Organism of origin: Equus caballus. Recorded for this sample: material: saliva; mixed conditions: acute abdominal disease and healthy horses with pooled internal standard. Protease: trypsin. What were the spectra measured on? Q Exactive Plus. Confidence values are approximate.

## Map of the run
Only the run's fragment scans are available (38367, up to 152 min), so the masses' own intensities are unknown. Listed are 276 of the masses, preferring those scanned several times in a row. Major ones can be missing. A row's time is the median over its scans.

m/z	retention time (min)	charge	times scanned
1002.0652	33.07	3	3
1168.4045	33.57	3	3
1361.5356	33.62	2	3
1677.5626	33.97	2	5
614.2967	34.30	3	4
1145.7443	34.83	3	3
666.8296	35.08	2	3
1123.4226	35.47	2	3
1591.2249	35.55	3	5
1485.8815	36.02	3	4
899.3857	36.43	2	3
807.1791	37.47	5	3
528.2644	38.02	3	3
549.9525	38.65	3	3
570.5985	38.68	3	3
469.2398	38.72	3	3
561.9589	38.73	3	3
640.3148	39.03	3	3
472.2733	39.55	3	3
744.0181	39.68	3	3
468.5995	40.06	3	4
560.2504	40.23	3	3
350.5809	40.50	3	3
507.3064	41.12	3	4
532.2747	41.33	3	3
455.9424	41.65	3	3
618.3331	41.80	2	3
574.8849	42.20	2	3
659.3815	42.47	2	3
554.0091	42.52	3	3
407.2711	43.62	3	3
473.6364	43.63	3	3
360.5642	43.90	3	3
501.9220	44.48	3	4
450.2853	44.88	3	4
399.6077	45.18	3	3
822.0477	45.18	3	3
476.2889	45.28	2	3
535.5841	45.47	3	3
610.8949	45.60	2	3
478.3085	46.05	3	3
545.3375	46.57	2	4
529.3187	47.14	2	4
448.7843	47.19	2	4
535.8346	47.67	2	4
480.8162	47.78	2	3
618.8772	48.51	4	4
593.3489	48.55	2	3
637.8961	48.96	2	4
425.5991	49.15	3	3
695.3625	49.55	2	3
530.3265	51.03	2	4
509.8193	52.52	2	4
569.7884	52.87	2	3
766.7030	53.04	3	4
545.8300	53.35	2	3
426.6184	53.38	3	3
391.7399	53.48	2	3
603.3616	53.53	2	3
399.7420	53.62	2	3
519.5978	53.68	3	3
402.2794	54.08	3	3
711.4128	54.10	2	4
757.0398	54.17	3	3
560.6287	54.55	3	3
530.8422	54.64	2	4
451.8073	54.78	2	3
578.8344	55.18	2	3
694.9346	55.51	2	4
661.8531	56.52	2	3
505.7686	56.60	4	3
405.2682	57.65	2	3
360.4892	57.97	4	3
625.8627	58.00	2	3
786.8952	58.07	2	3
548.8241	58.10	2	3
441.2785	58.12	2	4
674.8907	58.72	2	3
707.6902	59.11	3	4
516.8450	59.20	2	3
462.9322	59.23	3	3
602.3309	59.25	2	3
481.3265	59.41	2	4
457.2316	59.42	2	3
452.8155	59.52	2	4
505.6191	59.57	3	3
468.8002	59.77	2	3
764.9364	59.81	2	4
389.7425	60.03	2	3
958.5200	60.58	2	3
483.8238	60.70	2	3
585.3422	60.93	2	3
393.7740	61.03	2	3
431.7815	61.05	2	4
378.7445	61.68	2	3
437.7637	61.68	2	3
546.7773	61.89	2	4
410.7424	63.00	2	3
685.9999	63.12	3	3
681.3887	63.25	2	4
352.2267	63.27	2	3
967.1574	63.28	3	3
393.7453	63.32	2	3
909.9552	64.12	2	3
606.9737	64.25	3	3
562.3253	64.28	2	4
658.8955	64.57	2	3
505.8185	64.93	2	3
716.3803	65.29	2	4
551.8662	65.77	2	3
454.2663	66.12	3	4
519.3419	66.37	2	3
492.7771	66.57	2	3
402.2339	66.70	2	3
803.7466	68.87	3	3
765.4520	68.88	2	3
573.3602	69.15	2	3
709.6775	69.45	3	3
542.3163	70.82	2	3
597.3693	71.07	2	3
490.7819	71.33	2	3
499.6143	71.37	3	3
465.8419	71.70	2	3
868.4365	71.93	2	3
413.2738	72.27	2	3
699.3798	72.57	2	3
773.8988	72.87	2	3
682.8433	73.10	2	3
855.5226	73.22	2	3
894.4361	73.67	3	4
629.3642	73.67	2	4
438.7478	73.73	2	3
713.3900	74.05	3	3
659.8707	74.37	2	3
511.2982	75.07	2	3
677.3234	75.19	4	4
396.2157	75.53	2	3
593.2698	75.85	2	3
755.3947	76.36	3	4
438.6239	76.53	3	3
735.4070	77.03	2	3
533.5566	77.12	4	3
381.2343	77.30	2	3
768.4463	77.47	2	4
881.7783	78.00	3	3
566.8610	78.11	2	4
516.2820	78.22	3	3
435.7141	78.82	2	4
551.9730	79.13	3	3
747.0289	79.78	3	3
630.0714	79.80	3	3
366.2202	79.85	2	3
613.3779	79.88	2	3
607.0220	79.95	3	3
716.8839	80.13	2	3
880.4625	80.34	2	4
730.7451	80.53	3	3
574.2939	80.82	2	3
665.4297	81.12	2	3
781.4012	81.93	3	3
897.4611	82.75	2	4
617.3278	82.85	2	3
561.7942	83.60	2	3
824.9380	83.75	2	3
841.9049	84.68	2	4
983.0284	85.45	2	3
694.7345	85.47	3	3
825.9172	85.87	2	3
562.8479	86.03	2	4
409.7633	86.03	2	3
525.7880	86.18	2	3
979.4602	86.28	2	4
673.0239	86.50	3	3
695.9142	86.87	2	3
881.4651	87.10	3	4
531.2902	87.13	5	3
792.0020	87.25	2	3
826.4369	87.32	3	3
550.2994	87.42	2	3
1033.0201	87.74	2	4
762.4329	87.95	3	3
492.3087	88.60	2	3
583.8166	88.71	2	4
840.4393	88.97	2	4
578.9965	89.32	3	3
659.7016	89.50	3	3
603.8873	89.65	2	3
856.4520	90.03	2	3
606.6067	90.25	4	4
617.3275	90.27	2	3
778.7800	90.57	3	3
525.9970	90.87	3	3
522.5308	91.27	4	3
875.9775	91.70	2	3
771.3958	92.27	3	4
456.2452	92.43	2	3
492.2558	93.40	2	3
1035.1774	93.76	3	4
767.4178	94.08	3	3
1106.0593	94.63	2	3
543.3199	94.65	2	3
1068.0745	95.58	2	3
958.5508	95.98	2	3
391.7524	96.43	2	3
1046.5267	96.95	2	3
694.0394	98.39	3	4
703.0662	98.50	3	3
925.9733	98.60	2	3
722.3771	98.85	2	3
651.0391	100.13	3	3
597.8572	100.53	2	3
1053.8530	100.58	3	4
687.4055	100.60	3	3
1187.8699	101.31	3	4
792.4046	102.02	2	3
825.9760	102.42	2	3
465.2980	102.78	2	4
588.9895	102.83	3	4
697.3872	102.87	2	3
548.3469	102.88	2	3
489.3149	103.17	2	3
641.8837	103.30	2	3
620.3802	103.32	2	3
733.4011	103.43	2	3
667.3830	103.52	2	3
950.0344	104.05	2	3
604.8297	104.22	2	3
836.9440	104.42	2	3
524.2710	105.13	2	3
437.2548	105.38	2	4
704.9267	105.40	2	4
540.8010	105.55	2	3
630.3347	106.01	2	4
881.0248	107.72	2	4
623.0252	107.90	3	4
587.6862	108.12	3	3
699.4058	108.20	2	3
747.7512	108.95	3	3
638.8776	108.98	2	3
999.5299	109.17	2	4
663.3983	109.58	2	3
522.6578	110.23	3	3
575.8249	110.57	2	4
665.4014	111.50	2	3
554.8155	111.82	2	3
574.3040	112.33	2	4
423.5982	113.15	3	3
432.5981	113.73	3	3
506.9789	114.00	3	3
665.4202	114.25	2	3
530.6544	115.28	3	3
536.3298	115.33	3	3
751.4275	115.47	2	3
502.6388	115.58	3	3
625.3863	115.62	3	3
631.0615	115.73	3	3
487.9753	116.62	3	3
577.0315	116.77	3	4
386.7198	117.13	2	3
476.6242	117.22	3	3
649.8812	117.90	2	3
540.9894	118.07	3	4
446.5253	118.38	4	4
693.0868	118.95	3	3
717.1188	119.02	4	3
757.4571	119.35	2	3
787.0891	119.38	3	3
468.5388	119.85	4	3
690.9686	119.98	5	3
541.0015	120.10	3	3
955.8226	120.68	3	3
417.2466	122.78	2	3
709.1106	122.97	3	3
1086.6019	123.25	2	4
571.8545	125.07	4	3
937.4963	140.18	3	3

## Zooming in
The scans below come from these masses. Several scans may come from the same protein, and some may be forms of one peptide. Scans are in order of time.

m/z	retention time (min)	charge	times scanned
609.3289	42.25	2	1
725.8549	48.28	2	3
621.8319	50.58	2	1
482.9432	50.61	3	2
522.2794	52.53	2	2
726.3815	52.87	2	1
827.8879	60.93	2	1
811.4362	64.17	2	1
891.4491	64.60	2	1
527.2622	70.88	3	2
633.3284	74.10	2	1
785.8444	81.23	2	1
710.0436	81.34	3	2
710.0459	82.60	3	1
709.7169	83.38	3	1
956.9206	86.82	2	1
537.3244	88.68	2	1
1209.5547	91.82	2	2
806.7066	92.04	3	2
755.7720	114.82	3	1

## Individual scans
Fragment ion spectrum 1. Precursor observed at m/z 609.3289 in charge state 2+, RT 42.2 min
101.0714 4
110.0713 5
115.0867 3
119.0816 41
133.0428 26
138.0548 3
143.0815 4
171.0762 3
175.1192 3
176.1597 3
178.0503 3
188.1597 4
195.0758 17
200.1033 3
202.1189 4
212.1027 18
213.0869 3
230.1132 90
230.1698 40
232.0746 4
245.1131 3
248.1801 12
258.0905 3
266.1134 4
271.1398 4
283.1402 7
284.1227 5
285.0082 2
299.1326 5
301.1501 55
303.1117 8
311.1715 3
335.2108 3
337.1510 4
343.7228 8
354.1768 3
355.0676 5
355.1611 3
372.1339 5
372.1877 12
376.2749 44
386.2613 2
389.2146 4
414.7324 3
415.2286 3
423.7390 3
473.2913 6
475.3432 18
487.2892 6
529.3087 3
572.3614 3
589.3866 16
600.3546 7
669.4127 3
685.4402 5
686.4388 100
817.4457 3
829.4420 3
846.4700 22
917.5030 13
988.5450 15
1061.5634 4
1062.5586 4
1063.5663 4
Labelled peaks: y1 +K[+229.1629] at 376.2749, y2 +V at 475.3432, y3 +N at 589.3866, y4 +P at 686.4388, y4^2+ at 343.7228, y5 +C[+57.0215] at 846.4700, y5^2+ at 423.7390, y6 +A at 917.5030, y7 +A at 988.5450, b2 +TQ at 230.1132, b3 +A at 301.1501, b4 +A at 372.1877, y3-NH3 at 572.3614, y4-NH3 at 669.4127, y4-NH3^2+ at 335.2108, y5-NH3 at 829.4420, y5-NH3^2+ at 415.2286, b2-H2O at 212.1027, b2-NH3 at 213.0869, b3-H2O at 283.1402, b3-NH3 at 284.1227, b4-H2O at 354.1768, b4-NH3 at 355.1611, a2 at 202.1189, internal-AA-CO at 115.0867, internal-AA at 143.0815, internal-QA at 200.1033, internal-AC[+57.0215] at 232.0746, internal-C[+57.0215]P at 258.0905, internal-QAA at 271.1398, internal-AAC[+57.0215] at 303.1117, internal-PNV at 311.1715, internal-C[+57.0215]PN at 372.1339, immonium Q at 101.0714, immonium C(cam) at 133.0428, tag ion at 230.1698
Possible peptides:
1. TQAAC[+57.0215]PNVK[+229.1629]	99%
Protein: VWFD domain-containing protein (A0A3Q2HF40)

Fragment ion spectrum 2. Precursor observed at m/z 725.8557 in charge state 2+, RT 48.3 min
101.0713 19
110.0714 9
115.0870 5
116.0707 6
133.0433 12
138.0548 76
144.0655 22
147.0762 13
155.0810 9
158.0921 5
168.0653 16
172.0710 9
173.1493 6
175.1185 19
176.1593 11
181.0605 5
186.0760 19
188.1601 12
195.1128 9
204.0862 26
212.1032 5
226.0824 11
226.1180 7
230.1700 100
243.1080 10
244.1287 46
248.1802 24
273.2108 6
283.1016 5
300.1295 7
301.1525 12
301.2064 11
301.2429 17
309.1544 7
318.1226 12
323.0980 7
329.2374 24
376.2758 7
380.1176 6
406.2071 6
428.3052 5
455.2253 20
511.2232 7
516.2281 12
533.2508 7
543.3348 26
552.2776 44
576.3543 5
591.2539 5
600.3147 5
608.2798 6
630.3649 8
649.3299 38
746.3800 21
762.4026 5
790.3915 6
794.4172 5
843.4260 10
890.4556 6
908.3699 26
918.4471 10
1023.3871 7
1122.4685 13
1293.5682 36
Labelled peaks: y1 +R at 175.1185, y4 +PTC[+57.0215] at 533.2508, y7 +SC[+57.0215]Q at 908.3699, y8 +D at 1023.3871, y9 +V at 1122.4685, b1 +[+229.1629]-V at 329.2374, b2 +V at 428.3052, b3 +D at 543.3348, b4 +S at 630.3649, b5 +C[+57.0215] at 790.3915, b6 +Q at 918.4471, y1-NH3 at 158.0921, y2-NH3 at 318.1226, y4-NH3 at 516.2281, a1 at 301.2429, a5 at 762.4026, a6 at 890.4556, immonium Q at 101.0713, immonium C(cam) at 133.0433, tag ion at 230.1700
Possible peptides:
1. [+229.1629]-VVDSC[+57.0215]QPTC[+57.0215]R	99%
Protein: VWFD domain-containing protein (A0A3Q2HF40)

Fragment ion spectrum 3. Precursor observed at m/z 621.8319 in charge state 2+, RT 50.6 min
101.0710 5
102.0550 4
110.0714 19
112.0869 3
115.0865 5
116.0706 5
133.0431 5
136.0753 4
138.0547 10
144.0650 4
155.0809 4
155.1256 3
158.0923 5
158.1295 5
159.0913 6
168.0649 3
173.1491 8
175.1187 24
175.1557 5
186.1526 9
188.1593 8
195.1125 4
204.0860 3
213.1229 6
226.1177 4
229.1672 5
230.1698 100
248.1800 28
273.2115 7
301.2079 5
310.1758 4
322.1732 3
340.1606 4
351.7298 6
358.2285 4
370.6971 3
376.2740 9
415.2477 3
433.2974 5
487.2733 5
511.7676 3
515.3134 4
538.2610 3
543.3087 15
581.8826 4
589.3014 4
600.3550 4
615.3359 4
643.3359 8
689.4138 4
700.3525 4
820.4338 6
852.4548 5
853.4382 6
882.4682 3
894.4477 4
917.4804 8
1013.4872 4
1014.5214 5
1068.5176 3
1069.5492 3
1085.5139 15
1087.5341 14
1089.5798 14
Labelled peaks: y1 +R at 175.1187, y5 at 700.3525, b1 +[+229.1629]-A at 301.2079, b2 +G at 358.2285, b3 +G at 415.2477, b4 +Q at 543.3087, b7 +PQN at 882.4682, y1-NH3 at 158.0923, a1 at 273.2115, a4 at 515.3134, immonium Q at 101.0710, immonium R-NH3 at 112.0869, immonium W at 159.0913, tag ion at 230.1698
Possible peptides:
1. [+229.1629]-AGGQPQNWR	99%
Protein: VWFD domain-containing protein (A0A3Q2HF40)

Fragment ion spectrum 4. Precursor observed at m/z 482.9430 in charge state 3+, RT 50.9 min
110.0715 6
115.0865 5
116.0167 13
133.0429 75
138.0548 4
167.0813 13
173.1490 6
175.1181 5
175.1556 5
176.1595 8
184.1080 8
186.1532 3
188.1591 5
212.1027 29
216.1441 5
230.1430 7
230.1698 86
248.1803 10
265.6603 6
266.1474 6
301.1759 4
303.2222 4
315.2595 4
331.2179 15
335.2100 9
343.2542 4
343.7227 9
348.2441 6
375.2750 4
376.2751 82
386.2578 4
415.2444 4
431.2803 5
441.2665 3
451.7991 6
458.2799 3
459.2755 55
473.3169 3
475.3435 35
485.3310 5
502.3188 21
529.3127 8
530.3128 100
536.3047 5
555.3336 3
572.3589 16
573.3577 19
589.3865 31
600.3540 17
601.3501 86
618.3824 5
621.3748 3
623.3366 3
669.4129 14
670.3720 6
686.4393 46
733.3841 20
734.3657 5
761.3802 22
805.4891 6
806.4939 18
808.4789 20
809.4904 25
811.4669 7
Against scan 1, this peptide measures about 229.16 Da heavier. The peaks in common include that scan's y1, y2, y3, y4 and y4^2+. Shifted by that mass: that scan's b2 to 459.2755, b3 to 530.3128, b4 to 601.3501.
Labelled peaks: y1 +K[+229.1629] at 376.2751, y2 +V at 475.3435, y3 +N at 589.3865, y4 +P at 686.4393, y4^2+ at 343.7227, b1 +[+229.1629]-T at 331.2179, b2 +Q at 459.2755, b3 +A at 530.3128, b4 +A at 601.3501, b5 +C[+57.0215] at 761.3802, y3-NH3 at 572.3589, y4-NH3 at 669.4129, y4-NH3^2+ at 335.2100, b2-H2O at 441.2665, a1 at 303.2222, a2 at 431.2803, a3 at 502.3188, a4 at 573.3577, a5 at 733.3841, internal-PN-CO at 184.1080, internal-PN at 212.1027, immonium C(cam) at 133.0429, tag ion at 230.1698
Possible peptides:
1. [+229.1629]-TQAAC[+57.0215]PNVK[+229.1629]	99%
Protein: VWFD domain-containing protein (A0A3Q2HF40)

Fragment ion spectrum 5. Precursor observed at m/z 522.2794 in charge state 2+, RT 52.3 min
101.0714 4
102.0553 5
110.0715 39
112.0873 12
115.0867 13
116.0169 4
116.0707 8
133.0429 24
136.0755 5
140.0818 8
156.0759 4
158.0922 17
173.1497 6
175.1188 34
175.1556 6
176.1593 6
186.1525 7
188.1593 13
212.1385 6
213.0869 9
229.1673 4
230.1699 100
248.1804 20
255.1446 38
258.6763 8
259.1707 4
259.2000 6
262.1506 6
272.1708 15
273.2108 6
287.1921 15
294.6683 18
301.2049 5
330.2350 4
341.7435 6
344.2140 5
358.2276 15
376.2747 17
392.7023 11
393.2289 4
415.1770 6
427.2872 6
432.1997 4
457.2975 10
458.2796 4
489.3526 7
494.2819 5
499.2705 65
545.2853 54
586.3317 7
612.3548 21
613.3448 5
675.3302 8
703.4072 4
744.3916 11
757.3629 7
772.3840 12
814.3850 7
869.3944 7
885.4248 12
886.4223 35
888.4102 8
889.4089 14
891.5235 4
Labelled peaks: y1 +R at 175.1188, y2 +P at 272.1708, y3 +C[+57.0215] at 432.1997, y4 +L at 545.2853, y6 +PD at 757.3629, b1 +[+229.1629]-G at 287.1921, b3 +PD at 499.2705, b4 +L at 612.3548, b5 +C[+57.0215] at 772.3840, y1-NH3 at 158.0922, y2-NH3 at 255.1446, y3-NH3 at 415.1770, a5 at 744.3916, immonium R-NH3 at 112.0873, immonium C(cam) at 133.0429, tag ion at 230.1699
Possible peptides:
1. [+229.1629]-GPDLC[+57.0215]PR	95%
Protein: VWFD domain-containing protein (A0A3Q2HF40)

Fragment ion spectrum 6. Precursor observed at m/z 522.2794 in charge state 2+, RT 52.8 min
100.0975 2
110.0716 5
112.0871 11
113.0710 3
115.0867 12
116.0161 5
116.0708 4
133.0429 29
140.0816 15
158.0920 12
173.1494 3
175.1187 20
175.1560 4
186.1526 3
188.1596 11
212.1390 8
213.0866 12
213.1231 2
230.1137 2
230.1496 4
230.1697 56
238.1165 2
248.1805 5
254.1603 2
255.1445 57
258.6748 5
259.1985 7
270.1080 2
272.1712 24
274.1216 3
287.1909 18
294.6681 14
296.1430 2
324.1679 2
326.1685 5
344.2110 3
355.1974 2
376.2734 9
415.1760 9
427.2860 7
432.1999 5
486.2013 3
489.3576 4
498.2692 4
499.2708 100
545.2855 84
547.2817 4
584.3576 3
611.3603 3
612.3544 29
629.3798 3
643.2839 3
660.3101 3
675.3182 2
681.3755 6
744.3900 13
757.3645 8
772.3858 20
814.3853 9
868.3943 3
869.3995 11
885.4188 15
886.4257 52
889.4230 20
The same precursor as scan 5. The peaks in common include that scan's b3, b4, b5, y1, y2, y3, y4 and y6.
Labelled peaks: y1 +R at 175.1187, y2 +P at 272.1712, y3 +C[+57.0215] at 432.1999, y4 +L at 545.2855, y5 +D at 660.3101, y6 +P at 757.3645, b1 +[+229.1629]-G at 287.1909, b3 +PD at 499.2708, b4 +L at 612.3544, b5 +C[+57.0215] at 772.3858, y1-NH3 at 158.0920, y2-H2O at 254.1603, y2-NH3 at 255.1445, y3-NH3 at 415.1760, y5-NH3 at 643.2839, a1 at 259.1985, a4 at 584.3576, a5 at 744.3900, internal-PD at 213.0866, internal-LC[+57.0215] at 274.1216, internal-PDL at 326.1685, internal-PDLC[+57.0215] at 486.2013, immonium R-NH3 at 112.0871, immonium C(cam) at 133.0429, tag ion at 230.1697
Possible peptides:
1. [+229.1629]-GPDLC[+57.0215]PR	90%
Protein: VWFD domain-containing protein (A0A3Q2HF40)

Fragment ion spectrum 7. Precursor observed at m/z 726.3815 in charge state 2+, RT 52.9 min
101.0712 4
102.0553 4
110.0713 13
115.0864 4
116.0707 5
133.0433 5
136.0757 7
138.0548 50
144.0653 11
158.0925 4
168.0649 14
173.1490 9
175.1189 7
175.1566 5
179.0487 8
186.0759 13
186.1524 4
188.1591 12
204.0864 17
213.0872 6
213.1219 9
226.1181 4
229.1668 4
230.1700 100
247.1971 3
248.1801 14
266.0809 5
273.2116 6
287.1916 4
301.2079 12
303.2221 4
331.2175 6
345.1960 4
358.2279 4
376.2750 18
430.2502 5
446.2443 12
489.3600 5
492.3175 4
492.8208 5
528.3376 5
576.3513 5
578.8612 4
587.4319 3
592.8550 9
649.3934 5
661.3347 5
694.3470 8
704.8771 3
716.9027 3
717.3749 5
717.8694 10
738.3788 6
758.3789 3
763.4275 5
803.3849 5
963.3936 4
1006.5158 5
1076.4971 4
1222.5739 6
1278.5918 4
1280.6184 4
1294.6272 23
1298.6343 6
Labelled peaks: y1 +K[+229.1629] at 376.2750, y2 +L at 489.3600, y3 +C[+57.0215] at 649.3934, y4 +N at 763.4275, y6 +NE at 1006.5158, b1 +[+229.1629]-T at 331.2175, b2 +D at 446.2443, b5 +NEN at 803.3849, b6 +C[+57.0215] at 963.3936, b7 +L at 1076.4971, a1 at 303.2221, precursor-H2O^2+ at 717.3749, precursor-NH3^2+ at 717.8694, immonium E at 102.0553, immonium C(cam) at 133.0433, tag ion at 230.1700
Possible peptides:
1. [+229.1629]-TDNENC[+57.0215]LK[+229.1629]	99%
Protein: VWFD domain-containing protein (A0A3Q2HF40)

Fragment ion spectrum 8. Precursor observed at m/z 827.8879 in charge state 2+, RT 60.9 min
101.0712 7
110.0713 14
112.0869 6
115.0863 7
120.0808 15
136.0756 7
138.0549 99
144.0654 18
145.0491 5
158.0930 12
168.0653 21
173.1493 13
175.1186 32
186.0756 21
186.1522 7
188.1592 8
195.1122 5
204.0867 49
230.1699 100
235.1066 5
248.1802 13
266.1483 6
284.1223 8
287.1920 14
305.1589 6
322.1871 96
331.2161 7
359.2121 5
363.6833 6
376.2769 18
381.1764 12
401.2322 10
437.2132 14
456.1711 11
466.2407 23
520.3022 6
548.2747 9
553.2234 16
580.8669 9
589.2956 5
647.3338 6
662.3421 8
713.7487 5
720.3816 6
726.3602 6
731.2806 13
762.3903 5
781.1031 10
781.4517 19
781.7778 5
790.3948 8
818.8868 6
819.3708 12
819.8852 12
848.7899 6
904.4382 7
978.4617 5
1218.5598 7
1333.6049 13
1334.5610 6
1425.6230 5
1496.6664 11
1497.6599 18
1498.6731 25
Labelled peaks: y1 +R at 175.1186, y2 +F at 322.1871, y3 +D at 437.2132, b1 +[+229.1629]-G at 287.1920, b2 +N at 401.2322, b4 +FN at 662.3421, b5 +Q at 790.3948, b6 +N at 904.4382, b9 +QAD at 1218.5598, b10 +D at 1333.6049, y1-NH3 at 158.0930, y2-NH3 at 305.1589, a3 at 520.3022, precursor-H2O^2+ at 818.8868, precursor-NH3^2+ at 819.3708, immonium Q at 101.0712, immonium R-NH3 at 112.0869, immonium F at 120.0808, tag ion at 230.1699
Possible peptides:
1. [+229.1629]-GNFNQNQADDFR	90%
Protein: VWFD domain-containing protein (A0A3Q2HF40)

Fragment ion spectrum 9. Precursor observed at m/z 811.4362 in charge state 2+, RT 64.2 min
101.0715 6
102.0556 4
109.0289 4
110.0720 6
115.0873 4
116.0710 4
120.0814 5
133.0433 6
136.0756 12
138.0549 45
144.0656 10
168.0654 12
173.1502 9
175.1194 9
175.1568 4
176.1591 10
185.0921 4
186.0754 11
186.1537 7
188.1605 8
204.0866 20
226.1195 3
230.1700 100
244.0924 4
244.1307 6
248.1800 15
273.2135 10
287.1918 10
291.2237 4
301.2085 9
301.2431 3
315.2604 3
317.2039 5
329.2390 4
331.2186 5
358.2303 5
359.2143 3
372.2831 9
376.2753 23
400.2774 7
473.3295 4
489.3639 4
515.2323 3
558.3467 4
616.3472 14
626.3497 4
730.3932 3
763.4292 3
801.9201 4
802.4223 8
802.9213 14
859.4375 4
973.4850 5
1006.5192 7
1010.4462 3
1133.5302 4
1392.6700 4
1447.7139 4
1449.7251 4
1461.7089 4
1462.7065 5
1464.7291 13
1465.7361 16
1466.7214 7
Against scan 7, this peptide measures about 170.11 Da heavier. Shared peaks include scan 7's y1, y2, y4 and y6. Moved by the same mass: scan 7's b2 to 616.3472 (b4 here), b5 to 973.4850 (b7 here).
Labelled peaks: y1 +K[+229.1629] at 376.2753, y2 +L at 489.3639, y4 +NC[+57.0215] at 763.4292, y6 +NE at 1006.5192, b1 +[+229.1629]-G at 287.1918, b2 +L at 400.2774, b4 +TD at 616.3472, b5 +N at 730.3932, b6 +E at 859.4375, b7 +N at 973.4850, b8 +C[+57.0215] at 1133.5302, a2 at 372.2831, a3 at 473.3295, precursor-H2O^2+ at 802.4223, precursor-NH3^2+ at 802.9213, immonium E at 102.0556, immonium C(cam) at 133.0433, tag ion at 230.1700
Possible peptides:
1. [+229.1629]-GLTDNENC[+57.0215]LK[+229.1629]	99%
Protein: VWFD domain-containing protein (A0A3Q2HF40)

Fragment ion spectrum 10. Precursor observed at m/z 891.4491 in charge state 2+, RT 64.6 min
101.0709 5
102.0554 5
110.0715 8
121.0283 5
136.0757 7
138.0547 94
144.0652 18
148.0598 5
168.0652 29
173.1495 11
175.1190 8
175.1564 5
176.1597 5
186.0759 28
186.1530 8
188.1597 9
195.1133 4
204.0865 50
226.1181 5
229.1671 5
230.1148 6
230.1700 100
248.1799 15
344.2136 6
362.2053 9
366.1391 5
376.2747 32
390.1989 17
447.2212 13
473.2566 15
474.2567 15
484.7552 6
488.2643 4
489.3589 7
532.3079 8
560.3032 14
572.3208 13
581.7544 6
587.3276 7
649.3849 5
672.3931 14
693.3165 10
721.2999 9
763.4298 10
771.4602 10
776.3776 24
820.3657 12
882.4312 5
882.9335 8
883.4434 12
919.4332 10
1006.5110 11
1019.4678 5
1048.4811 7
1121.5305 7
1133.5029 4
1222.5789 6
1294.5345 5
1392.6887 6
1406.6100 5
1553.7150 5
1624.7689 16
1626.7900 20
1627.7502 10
Against scan 9, the neutral mass is about 160.03 Da heavier. The peaks in common include that scan's y1, y2, y4 and y6. Shifted by that mass: that scan's b1 to 447.2212 (b2 here), b2 to 560.3032 (b3 here), b4 to 776.3776 (b5 here), b6 to 1019.4678 (b7 here), b7 to 1133.5029 (b8 here).
Labelled peaks: y1 +K[+229.1629] at 376.2747, y2 +L at 489.3589, y3 +C[+57.0215] at 649.3849, y4 +N at 763.4298, y6 +NE at 1006.5110, y7 +D at 1121.5305, y8 +T at 1222.5789, y10 +GL at 1392.6887, b1 +[+229.1629]-C[+57.0215] at 390.1989, b2 +G at 447.2212, b3 +L at 560.3032, b5 +TD at 776.3776, b7 +NE at 1019.4678, b8 +N at 1133.5029, b10 +C[+57.0215]L at 1406.6100, a1 at 362.2053, a3 at 532.3079, precursor-H2O^2+ at 882.4312, precursor-NH3^2+ at 882.9335, immonium E at 102.0554, tag ion at 230.1700
Possible peptides:
1. [+229.1629]-C[+57.0215]GLTDNENC[+57.0215]LK[+229.1629]	99%
Protein: VWFD domain-containing protein (A0A3Q2HF40)

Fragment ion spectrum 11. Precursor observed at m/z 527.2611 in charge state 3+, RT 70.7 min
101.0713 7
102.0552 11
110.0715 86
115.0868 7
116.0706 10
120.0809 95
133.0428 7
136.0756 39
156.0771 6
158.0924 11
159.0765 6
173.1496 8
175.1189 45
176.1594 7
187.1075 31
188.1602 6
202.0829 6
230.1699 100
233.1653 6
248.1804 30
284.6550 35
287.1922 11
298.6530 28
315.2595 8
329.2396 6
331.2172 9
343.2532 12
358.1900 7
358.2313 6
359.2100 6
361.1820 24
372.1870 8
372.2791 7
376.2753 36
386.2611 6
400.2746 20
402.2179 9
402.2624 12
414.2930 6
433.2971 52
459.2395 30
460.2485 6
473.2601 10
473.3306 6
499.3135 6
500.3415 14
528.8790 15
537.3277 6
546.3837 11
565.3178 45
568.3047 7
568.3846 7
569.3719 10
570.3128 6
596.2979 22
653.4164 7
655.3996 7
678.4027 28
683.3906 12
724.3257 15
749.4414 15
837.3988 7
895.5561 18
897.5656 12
Labelled peaks: y1 +R at 175.1189, y3 +GE at 361.1820, y6 +TFD at 724.3257, b1 +[+229.1629]-G at 287.1922, b2 +D at 402.2179, b3 +G at 459.2395, b4 +H at 596.2979, b4^2+ at 298.6530, b5^2+ +F at 372.1870, y1-NH3 at 158.0924, a4 at 568.3047, immonium E at 102.0552, immonium H at 110.0715, immonium F at 120.0809, tag ion at 230.1699
Possible peptides:
1. [+229.1629]-GDGHFITFDGER	99%
Protein: VWFD domain-containing protein (A0A3Q2HF40)

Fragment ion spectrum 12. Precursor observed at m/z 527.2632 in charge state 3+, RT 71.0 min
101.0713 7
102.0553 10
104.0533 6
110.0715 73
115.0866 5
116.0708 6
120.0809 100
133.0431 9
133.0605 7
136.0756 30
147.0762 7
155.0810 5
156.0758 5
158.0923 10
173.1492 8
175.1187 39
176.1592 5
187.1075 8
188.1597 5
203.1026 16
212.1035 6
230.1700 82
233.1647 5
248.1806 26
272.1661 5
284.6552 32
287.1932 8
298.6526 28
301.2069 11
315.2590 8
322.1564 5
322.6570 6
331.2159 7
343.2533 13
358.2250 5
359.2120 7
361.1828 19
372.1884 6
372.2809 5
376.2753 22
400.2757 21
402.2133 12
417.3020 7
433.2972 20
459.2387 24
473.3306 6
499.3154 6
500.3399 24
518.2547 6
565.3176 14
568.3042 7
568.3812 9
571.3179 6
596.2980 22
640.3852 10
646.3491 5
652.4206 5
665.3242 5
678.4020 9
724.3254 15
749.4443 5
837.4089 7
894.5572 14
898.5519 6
The same precursor as scan 11 and at about the same time. The peaks in common include scan 11's b2, b3, b4, b4^2+, b5^2+, y1, y3 and y6.
Labelled peaks: y1 +R at 175.1187, y3 +GE at 361.1828, y6 +TFD at 724.3254, y7 +I at 837.4089, b1 +[+229.1629]-G at 287.1932, b2 +D at 402.2133, b3 +G at 459.2387, b4 +H at 596.2980, b4^2+ at 298.6526, b5^2+ +F at 372.1884, y1-NH3 at 158.0923, a4 at 568.3042, immonium E at 102.0553, immonium H at 110.0715, immonium F at 120.0809, tag ion at 230.1700
Possible peptides:
1. [+229.1629]-GDGHFITFDGER	99%
Protein: VWFD domain-containing protein (A0A3Q2HF40)

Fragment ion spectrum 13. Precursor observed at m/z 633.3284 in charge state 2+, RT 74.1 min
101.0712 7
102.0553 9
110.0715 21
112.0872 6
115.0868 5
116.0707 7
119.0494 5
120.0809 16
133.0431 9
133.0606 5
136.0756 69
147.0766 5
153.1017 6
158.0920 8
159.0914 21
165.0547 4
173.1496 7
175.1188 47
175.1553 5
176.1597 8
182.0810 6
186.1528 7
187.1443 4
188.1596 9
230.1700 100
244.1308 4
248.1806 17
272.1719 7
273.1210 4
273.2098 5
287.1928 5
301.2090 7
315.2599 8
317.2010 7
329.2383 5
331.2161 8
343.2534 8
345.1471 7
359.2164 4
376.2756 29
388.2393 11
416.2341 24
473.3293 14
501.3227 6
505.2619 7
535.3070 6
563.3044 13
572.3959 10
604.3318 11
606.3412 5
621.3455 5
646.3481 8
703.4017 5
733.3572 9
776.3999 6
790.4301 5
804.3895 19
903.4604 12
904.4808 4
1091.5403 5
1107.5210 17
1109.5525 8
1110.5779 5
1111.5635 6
Labelled peaks: y1 +R at 175.1188, b1 +[+229.1629]-S at 317.2010, b3 +GM at 505.2619, b4 +V at 604.3318, b5 +V at 703.4017, b6 +S at 790.4301, b8 +WD at 1091.5403, y1-NH3 at 158.0920, y2-NH3 at 273.1210, immonium R-NH3 at 112.0872, immonium W at 159.0914, tag ion at 230.1700
Possible peptides:
1. [+229.1629]-SGMVVSWDR	99%
Protein: VWFD domain-containing protein (A0A3Q2HF40)

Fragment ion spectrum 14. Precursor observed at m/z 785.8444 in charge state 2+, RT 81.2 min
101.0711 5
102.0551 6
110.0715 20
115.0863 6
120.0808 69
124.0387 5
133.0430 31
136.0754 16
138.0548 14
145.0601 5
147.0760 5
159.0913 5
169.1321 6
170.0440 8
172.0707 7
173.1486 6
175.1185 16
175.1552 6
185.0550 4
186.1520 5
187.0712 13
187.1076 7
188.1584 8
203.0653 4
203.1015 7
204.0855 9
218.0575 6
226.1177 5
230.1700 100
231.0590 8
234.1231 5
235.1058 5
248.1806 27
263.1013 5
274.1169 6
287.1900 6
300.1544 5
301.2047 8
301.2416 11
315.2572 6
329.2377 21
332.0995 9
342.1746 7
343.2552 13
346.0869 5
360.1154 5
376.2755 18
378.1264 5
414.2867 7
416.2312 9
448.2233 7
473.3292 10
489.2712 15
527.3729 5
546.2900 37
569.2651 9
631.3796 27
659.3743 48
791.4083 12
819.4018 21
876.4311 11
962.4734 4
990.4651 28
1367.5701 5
Labelled peaks: b1 +[+229.1629]-V at 329.2377, b2 +C[+57.0215] at 489.2712, b3 +G at 546.2900, b4 +L at 659.3743, b5 +C[+57.0215] at 819.4018, b6 +G at 876.4311, b7 +N at 990.4651, b10 +FDD at 1367.5701, y2-NH3 at 187.0712, a1 at 301.2416, a4 at 631.3796, a5 at 791.4083, a7 at 962.4734, internal-C[+57.0215]GN at 332.0995, internal-FDD at 378.1264, immonium F at 120.0808, immonium C(cam) at 133.0430, tag ion at 230.1700
Possible peptides:
1. [+229.1629]-VC[+57.0215]GLC[+57.0215]GNFDDNA	99%
Protein: VWFD domain-containing protein (A0A3Q2HF40)

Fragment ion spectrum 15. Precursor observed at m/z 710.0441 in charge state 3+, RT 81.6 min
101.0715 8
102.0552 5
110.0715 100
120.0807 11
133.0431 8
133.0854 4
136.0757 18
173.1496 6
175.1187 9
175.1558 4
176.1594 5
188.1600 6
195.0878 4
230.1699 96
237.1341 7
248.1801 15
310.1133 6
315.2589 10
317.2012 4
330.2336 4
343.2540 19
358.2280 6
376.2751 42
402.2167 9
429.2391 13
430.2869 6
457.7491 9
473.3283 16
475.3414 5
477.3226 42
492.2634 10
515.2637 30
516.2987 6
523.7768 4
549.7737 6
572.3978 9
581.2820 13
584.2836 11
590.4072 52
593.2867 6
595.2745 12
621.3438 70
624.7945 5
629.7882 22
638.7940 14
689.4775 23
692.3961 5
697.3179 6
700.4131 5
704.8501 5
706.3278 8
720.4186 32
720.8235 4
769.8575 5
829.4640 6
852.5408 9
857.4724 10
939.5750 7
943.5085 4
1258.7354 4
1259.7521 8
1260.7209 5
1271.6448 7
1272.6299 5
Labelled peaks: y1 +K[+229.1629] at 376.2751, y4 +ILS at 689.4775, y5 +Y at 852.5408, y6 +S at 939.5750, y9 +GDC[+57.0215] at 1271.6448, y10^2+ +H at 704.8501, b1 +[+229.1629]-L at 343.2540, b3 +YN[+0.9840] at 621.3438, b4 +V at 720.4186, b5 +H at 857.4724, b5^2+ at 429.2391, b6^2+ +G at 457.7491, b7^2+ +D at 515.2637, b8^2+ +C[+57.0215] at 595.2745, b9^2+ +S at 638.7940, b9-H2O^2+ at 629.7882, a1 at 315.2589, internal-HG at 195.0878, internal-VH at 237.1341, internal-HGD at 310.1133, immonium H at 110.0715, immonium C(cam) at 133.0431, immonium Y at 136.0757, tag ion at 230.1699
Possible peptides:
1. [+229.1629]-LYN[+0.9840]VHGDC[+57.0215]SYILSK[+229.1629]	98%
Protein: VWFD domain-containing protein (A0A3Q2HF40)

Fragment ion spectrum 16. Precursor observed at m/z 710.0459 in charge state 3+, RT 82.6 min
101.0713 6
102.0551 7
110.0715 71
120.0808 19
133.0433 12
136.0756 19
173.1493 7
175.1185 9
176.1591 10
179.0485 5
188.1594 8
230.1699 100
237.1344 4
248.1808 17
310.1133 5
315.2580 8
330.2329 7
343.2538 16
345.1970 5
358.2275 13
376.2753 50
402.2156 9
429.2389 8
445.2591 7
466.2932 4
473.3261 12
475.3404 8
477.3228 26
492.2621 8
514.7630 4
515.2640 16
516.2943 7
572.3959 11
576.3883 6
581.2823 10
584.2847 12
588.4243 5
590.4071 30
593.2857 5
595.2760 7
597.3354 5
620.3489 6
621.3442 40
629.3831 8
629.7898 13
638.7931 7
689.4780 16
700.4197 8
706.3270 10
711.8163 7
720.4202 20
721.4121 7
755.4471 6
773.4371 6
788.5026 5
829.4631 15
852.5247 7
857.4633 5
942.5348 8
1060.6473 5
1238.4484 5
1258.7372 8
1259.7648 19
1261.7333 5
The same precursor as scan 15. Shared peaks include scan 15's b5, b5^2+, b7^2+, b8^2+, b9^2+, y1, y4 and y5.
Labelled peaks: y1 +K[+229.1629] at 376.2753, y3 +LS at 576.3883, y4 +I at 689.4780, y5 +Y at 852.5247, b1 +[+229.1629]-L at 343.2538, b3 +YN[+0.9840] at 621.3442, b4 +V at 720.4202, b5 +H at 857.4633, b5^2+ at 429.2389, b7^2+ +GD at 515.2640, b8^2+ +C[+57.0215] at 595.2760, b9^2+ +S at 638.7931, b9-H2O^2+ at 629.7898, b10-NH3^2+ at 711.8163, a1 at 315.2580, internal-HGD at 310.1133, immonium H at 110.0715, immonium C(cam) at 133.0433, immonium Y at 136.0756, tag ion at 230.1699
Possible peptides:
1. [+229.1629]-LYN[+0.9840]VHGDC[+57.0215]SYILSK[+229.1629]	98%
Protein: VWFD domain-containing protein (A0A3Q2HF40)

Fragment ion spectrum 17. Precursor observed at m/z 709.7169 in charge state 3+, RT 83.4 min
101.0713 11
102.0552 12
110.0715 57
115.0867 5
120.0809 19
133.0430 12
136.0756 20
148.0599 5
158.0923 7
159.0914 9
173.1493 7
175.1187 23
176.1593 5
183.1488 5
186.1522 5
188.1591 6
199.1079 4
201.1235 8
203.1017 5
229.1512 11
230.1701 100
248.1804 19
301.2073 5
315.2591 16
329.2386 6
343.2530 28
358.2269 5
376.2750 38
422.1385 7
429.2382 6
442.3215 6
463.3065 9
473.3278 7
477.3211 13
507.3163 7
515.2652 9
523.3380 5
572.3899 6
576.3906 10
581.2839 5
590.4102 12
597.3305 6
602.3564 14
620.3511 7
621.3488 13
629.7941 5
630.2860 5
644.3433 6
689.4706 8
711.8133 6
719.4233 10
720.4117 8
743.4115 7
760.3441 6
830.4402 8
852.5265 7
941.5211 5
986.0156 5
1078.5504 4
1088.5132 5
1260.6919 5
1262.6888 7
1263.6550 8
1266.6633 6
Against scan 15, the neutral mass is about 0.98 Da lighter. Shared peaks include scan 15's b1, y1, y4 and y5. Shifted by that mass: scan 15's b3 to 620.3511, b4 to 719.4233.
Labelled peaks: y1 +K[+229.1629] at 376.2750, y2 +S at 463.3065, y3 +L at 576.3906, y4 +I at 689.4706, y5 +Y at 852.5265, b1 +[+229.1629]-L at 343.2530, b3 +YN at 620.3511, b4 +V at 719.4233, b3-H2O at 602.3564, b9-NH3^2+ at 629.7941, a1 at 315.2591, immonium H at 110.0715, immonium C(cam) at 133.0430, immonium Y at 136.0756, tag ion at 230.1701
Possible peptides:
1. [+229.1629]-LYNVHGDC[+57.0215]SYILSK[+229.1629]	95%
Protein: VWFD domain-containing protein (A0A3Q2HF40)

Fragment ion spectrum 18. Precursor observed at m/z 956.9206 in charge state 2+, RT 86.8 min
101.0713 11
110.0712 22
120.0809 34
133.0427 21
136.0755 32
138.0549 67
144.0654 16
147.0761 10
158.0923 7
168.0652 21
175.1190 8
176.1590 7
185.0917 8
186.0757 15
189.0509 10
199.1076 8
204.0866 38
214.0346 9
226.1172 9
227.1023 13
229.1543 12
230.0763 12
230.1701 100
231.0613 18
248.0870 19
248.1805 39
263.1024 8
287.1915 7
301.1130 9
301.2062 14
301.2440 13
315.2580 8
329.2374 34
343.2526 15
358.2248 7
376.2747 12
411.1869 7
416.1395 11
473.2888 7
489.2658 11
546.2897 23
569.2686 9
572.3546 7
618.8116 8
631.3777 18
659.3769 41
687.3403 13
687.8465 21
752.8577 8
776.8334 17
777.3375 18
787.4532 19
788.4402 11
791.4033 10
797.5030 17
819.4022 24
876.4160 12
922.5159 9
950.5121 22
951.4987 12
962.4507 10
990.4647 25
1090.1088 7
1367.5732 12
Compared with scan 14, this peptide measures about 342.15 Da heavier. The peaks in common include that scan's b1, b2, b3, b4, b5, b6, b7 and b10.
Labelled peaks: y2 +ND at 248.0870, b1 +[+229.1629]-V at 329.2374, b2 +C[+57.0215] at 489.2658, b3 +G at 546.2897, b4 +L at 659.3769, b5 +C[+57.0215] at 819.4022, b6 +G at 876.4160, b7 +N at 990.4647, b10 +FDD at 1367.5732, y2-H2O at 230.0763, y2-NH3 at 231.0613, a1 at 301.2440, a4 at 631.3777, a5 at 791.4033, internal-DNA at 301.1130, internal-DDNA at 416.1395, immonium F at 120.0809, immonium C(cam) at 133.0427, tag ion at 230.1701
Possible peptides:
1. [+229.1629]-VC[+57.0215]GLC[+57.0215]GNFDDNAIND	99%
Protein: VWFD domain-containing protein (A0A3Q2HF40)

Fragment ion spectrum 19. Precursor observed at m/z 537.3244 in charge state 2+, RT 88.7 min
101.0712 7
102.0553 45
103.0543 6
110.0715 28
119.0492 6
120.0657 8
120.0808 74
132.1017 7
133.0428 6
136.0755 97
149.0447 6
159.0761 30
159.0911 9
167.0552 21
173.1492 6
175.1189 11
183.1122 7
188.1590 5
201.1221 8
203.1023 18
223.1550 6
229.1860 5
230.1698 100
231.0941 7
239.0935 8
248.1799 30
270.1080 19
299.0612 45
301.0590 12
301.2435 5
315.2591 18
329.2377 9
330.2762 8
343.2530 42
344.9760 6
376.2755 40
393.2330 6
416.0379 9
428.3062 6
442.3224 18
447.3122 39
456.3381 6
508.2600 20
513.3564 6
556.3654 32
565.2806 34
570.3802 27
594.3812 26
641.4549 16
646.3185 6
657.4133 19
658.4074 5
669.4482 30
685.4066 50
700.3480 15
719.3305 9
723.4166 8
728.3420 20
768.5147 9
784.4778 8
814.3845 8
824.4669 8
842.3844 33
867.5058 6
Labelled peaks: y1 +T at 120.0657, b1 +[+229.1629]-I at 343.2530, b2 +L at 456.3381, b3 +G at 513.3564, b4 +G at 570.3802, b5 +V at 669.4482, b6 +V at 768.5147, y1-H2O at 102.0553, y2-H2O at 159.0761, a1 at 315.2591, a5 at 641.4549, tag ion at 230.1698
Possible peptides:
1. [+229.1629]-ILGGVVEGT	99%
Protein: VWFD domain-containing protein (A0A3Q2HF40)

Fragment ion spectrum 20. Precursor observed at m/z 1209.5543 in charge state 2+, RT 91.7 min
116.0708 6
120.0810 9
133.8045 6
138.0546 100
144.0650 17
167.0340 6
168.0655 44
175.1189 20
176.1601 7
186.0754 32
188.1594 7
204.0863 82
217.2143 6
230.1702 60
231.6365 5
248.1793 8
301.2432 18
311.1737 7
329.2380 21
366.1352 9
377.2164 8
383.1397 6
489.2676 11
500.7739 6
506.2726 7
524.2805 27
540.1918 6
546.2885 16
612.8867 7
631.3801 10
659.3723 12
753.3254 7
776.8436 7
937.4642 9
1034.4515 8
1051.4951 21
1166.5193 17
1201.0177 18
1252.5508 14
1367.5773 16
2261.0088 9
Compared with scan 18, this peptide measures about 505.27 Da heavier. Recurring here: that scan's b1, b2, b3, b4 and b10.
Labelled peaks: y1 +R at 175.1189, y3 +TT at 377.2164, y4 +F at 524.2805, y8 at 937.4642, b1 +[+229.1629]-V at 329.2380, b2 +C[+57.0215] at 489.2676, b3 +G at 546.2885, b4 +L at 659.3723, b9 at 1252.5508, b10 +D at 1367.5773, y4-H2O at 506.2726, a1 at 301.2432, a4 at 631.3801, precursor-NH3^2+ at 1201.0177, immonium F at 120.0810, tag ion at 230.1702
Possible peptides:
1. [+229.1629]-VC[+57.0215]GLC[+57.0215]GNFDDNAINDFTTR	99%
Protein: VWFD domain-containing protein (A0A3Q2HF40)

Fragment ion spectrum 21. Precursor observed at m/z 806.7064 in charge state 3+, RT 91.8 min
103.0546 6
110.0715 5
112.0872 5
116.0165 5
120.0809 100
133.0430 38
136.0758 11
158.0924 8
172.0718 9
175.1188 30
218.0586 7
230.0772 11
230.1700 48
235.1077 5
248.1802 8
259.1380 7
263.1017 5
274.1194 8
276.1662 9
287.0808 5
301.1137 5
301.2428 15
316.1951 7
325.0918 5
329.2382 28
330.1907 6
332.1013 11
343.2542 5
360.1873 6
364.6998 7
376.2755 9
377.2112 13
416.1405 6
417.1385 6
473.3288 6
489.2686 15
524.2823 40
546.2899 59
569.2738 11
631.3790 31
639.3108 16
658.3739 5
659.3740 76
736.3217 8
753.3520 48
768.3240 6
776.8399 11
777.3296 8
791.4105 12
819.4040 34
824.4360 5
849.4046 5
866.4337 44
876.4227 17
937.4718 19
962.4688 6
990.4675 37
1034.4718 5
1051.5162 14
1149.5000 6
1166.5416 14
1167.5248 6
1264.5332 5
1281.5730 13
Same neutral mass as scan 20, at another charge and at about the same time. Recurring here: that scan's b1, b2, b3, b4, y1, y3, y4 and y8.
Labelled peaks: y1 +R at 175.1188, y2 +T at 276.1662, y3 +T at 377.2112, y4 +F at 524.2823, y5 +D at 639.3108, y6 +N at 753.3520, y7 +I at 866.4337, y8 +A at 937.4718, y9 +N at 1051.5162, y10 +D at 1166.5416, y11 +D at 1281.5730, b1 +[+229.1629]-V at 329.2382, b2 +C[+57.0215] at 489.2686, b3 +G at 546.2899, b4 +L at 659.3740, b5 +C[+57.0215] at 819.4040, b6 +G at 876.4227, b7 +N at 990.4675, y1-NH3 at 158.0924, y2-NH3 at 259.1380, y3-NH3 at 360.1873, y6-NH3 at 736.3217, y7-NH3 at 849.4046, y11-NH3 at 1264.5332, a1 at 301.2428, a4 at 631.3790, a5 at 791.4105, a7 at 962.4688, internal-GN at 172.0718, internal-C[+57.0215]G at 218.0586, internal-DN at 230.0772, internal-FD-CO at 235.1077, internal-FD at 263.1017, internal-LC[+57.0215] at 274.1194, internal-DNA at 301.1137, internal-C[+57.0215]GN at 332.1013, internal-DDNA at 416.1405, immonium R-NH3 at 112.0872, immonium F at 120.0809, immonium C(cam) at 133.0430, tag ion at 230.1700
Possible peptides:
1. [+229.1629]-VC[+57.0215]GLC[+57.0215]GNFDDNAINDFTTR	99%
Protein: VWFD domain-containing protein (A0A3Q2HF40)

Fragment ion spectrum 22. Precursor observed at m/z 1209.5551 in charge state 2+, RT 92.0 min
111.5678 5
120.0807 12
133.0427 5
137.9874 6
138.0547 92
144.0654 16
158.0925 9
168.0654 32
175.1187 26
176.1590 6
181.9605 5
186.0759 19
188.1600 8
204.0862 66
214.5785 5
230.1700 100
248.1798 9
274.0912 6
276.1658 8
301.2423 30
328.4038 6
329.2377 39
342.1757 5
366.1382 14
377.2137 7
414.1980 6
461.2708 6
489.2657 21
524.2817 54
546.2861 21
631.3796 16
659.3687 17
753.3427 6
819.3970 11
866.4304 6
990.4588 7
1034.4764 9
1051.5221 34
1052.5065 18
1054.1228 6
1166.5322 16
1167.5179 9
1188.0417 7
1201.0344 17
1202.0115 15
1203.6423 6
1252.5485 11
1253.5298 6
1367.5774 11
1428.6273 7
Same precursor as scan 20 and at about the same time. Recurring here: that scan's b2, b3, b4, b9, b10, y1, y3 and y4.
Labelled peaks: y1 +R at 175.1187, y2 +T at 276.1658, y3 +T at 377.2137, y4 +F at 524.2817, y6 +ND at 753.3427, y7 +I at 866.4304, y9 +NA at 1051.5221, y10 +D at 1166.5322, y12 +FD at 1428.6273, b1 +[+229.1629]-V at 329.2377, b2 +C[+57.0215] at 489.2657, b3 +G at 546.2861, b4 +L at 659.3687, b5 +C[+57.0215] at 819.3970, b7 +GN at 990.4588, b9 +FD at 1252.5485, b10 +D at 1367.5774, y1-NH3 at 158.0925, y9-NH3 at 1034.4764, a1 at 301.2423, a2 at 461.2708, precursor-NH3^2+ at 1201.0344, internal-DNAI at 414.1980, immonium F at 120.0807, immonium C(cam) at 133.0427, tag ion at 230.1700
Possible peptides:
1. [+229.1629]-VC[+57.0215]GLC[+57.0215]GNFDDNAINDFTTR	99%
Protein: VWFD domain-containing protein (A0A3Q2HF40)

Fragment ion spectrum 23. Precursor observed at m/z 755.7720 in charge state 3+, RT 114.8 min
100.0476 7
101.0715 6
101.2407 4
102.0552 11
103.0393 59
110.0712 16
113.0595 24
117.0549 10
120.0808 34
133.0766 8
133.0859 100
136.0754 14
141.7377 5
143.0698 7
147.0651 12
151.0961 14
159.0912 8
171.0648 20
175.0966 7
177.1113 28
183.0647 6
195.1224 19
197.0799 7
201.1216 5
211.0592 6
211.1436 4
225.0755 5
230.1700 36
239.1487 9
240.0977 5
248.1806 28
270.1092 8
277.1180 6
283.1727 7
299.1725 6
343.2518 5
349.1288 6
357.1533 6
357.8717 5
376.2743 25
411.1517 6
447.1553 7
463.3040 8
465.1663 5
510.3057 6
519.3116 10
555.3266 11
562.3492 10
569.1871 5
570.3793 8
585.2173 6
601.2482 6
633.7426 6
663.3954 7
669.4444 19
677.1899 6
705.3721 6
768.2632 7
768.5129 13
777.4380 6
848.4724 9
Labelled peaks: y1 +K[+229.1629] at 376.2743, y2 +W at 562.3492, y3 +T at 663.3954, y4 +N at 777.4380, y5 +A at 848.4724, b1 +[+229.1629]-I at 343.2518, b4 +LGG at 570.3793, b5 +V at 669.4444, b6 +V at 768.5129, immonium E at 102.0552, immonium F at 120.0808, immonium W at 159.0912, tag ion at 230.1700
Possible peptides:
1. [+229.1629]-ILGGVVEGTAAAFANTWK[+229.1629] with an M+2 precursor	99%
Protein: VWFD domain-containing protein (A0A3Q2HF40)

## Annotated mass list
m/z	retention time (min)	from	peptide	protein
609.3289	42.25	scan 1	TQAAC[+57.0215]PNVK[+229.1629]	VWFD domain-containing protein (A0A3Q2HF40)
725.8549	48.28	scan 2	[+229.1629]-VVDSC[+57.0215]QPTC[+57.0215]R	VWFD domain-containing protein (A0A3Q2HF40)
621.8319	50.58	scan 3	[+229.1629]-AGGQPQNWR	VWFD domain-containing protein (A0A3Q2HF40)
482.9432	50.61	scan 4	[+229.1629]-TQAAC[+57.0215]PNVK[+229.1629]	VWFD domain-containing protein (A0A3Q2HF40)
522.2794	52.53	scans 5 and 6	[+229.1629]-GPDLC[+57.0215]PR	VWFD domain-containing protein (A0A3Q2HF40)
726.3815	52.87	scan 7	[+229.1629]-TDNENC[+57.0215]LK[+229.1629]	VWFD domain-containing protein (A0A3Q2HF40)
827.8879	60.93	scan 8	[+229.1629]-GNFNQNQADDFR	VWFD domain-containing protein (A0A3Q2HF40)
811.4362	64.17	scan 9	[+229.1629]-GLTDNENC[+57.0215]LK[+229.1629]	VWFD domain-containing protein (A0A3Q2HF40)
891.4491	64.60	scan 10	[+229.1629]-C[+57.0215]GLTDNENC[+57.0215]LK[+229.1629]	VWFD domain-containing protein (A0A3Q2HF40)
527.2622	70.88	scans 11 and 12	[+229.1629]-GDGHFITFDGER	VWFD domain-containing protein (A0A3Q2HF40)
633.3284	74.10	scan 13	[+229.1629]-SGMVVSWDR	VWFD domain-containing protein (A0A3Q2HF40)
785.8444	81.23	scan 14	[+229.1629]-VC[+57.0215]GLC[+57.0215]GNFDDNA	VWFD domain-containing protein (A0A3Q2HF40)
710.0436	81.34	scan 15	[+229.1629]-LYN[+0.9840]VHGDC[+57.0215]SYILSK[+229.1629]	VWFD domain-containing protein (A0A3Q2HF40)
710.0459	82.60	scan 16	[+229.1629]-LYN[+0.9840]VHGDC[+57.0215]SYILSK[+229.1629]	VWFD domain-containing protein (A0A3Q2HF40)
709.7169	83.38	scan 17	[+229.1629]-LYNVHGDC[+57.0215]SYILSK[+229.1629]	VWFD domain-containing protein (A0A3Q2HF40)
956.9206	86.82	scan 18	[+229.1629]-VC[+57.0215]GLC[+57.0215]GNFDDNAIND	VWFD domain-containing protein (A0A3Q2HF40)
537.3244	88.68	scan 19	[+229.1629]-ILGGVVEGT	VWFD domain-containing protein (A0A3Q2HF40)
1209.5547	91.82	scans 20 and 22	[+229.1629]-VC[+57.0215]GLC[+57.0215]GNFDDNAINDFTTR	VWFD domain-containing protein (A0A3Q2HF40)
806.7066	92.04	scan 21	[+229.1629]-VC[+57.0215]GLC[+57.0215]GNFDDNAINDFTTR	VWFD domain-containing protein (A0A3Q2HF40)
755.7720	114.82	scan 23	[+229.1629]-ILGGVVEGTAAAFANTWK[+229.1629] with an M+2 precursor	VWFD domain-containing protein (A0A3Q2HF40)

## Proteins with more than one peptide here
- Scans 1, 2, 3, 4, 5, 6, 7, 8, 9, 10, 11, 12, 13, 14, 15, 16, 17, 18, 19, 20, 21, 22 and 23: 16 peptides of VWFD domain-containing protein (A0A3Q2HF40). These scans cover residues 244-259, 372-385, 404-414, 491-529, 628-637, 814-825, 893-901 and 917-935 of its 1682 residues.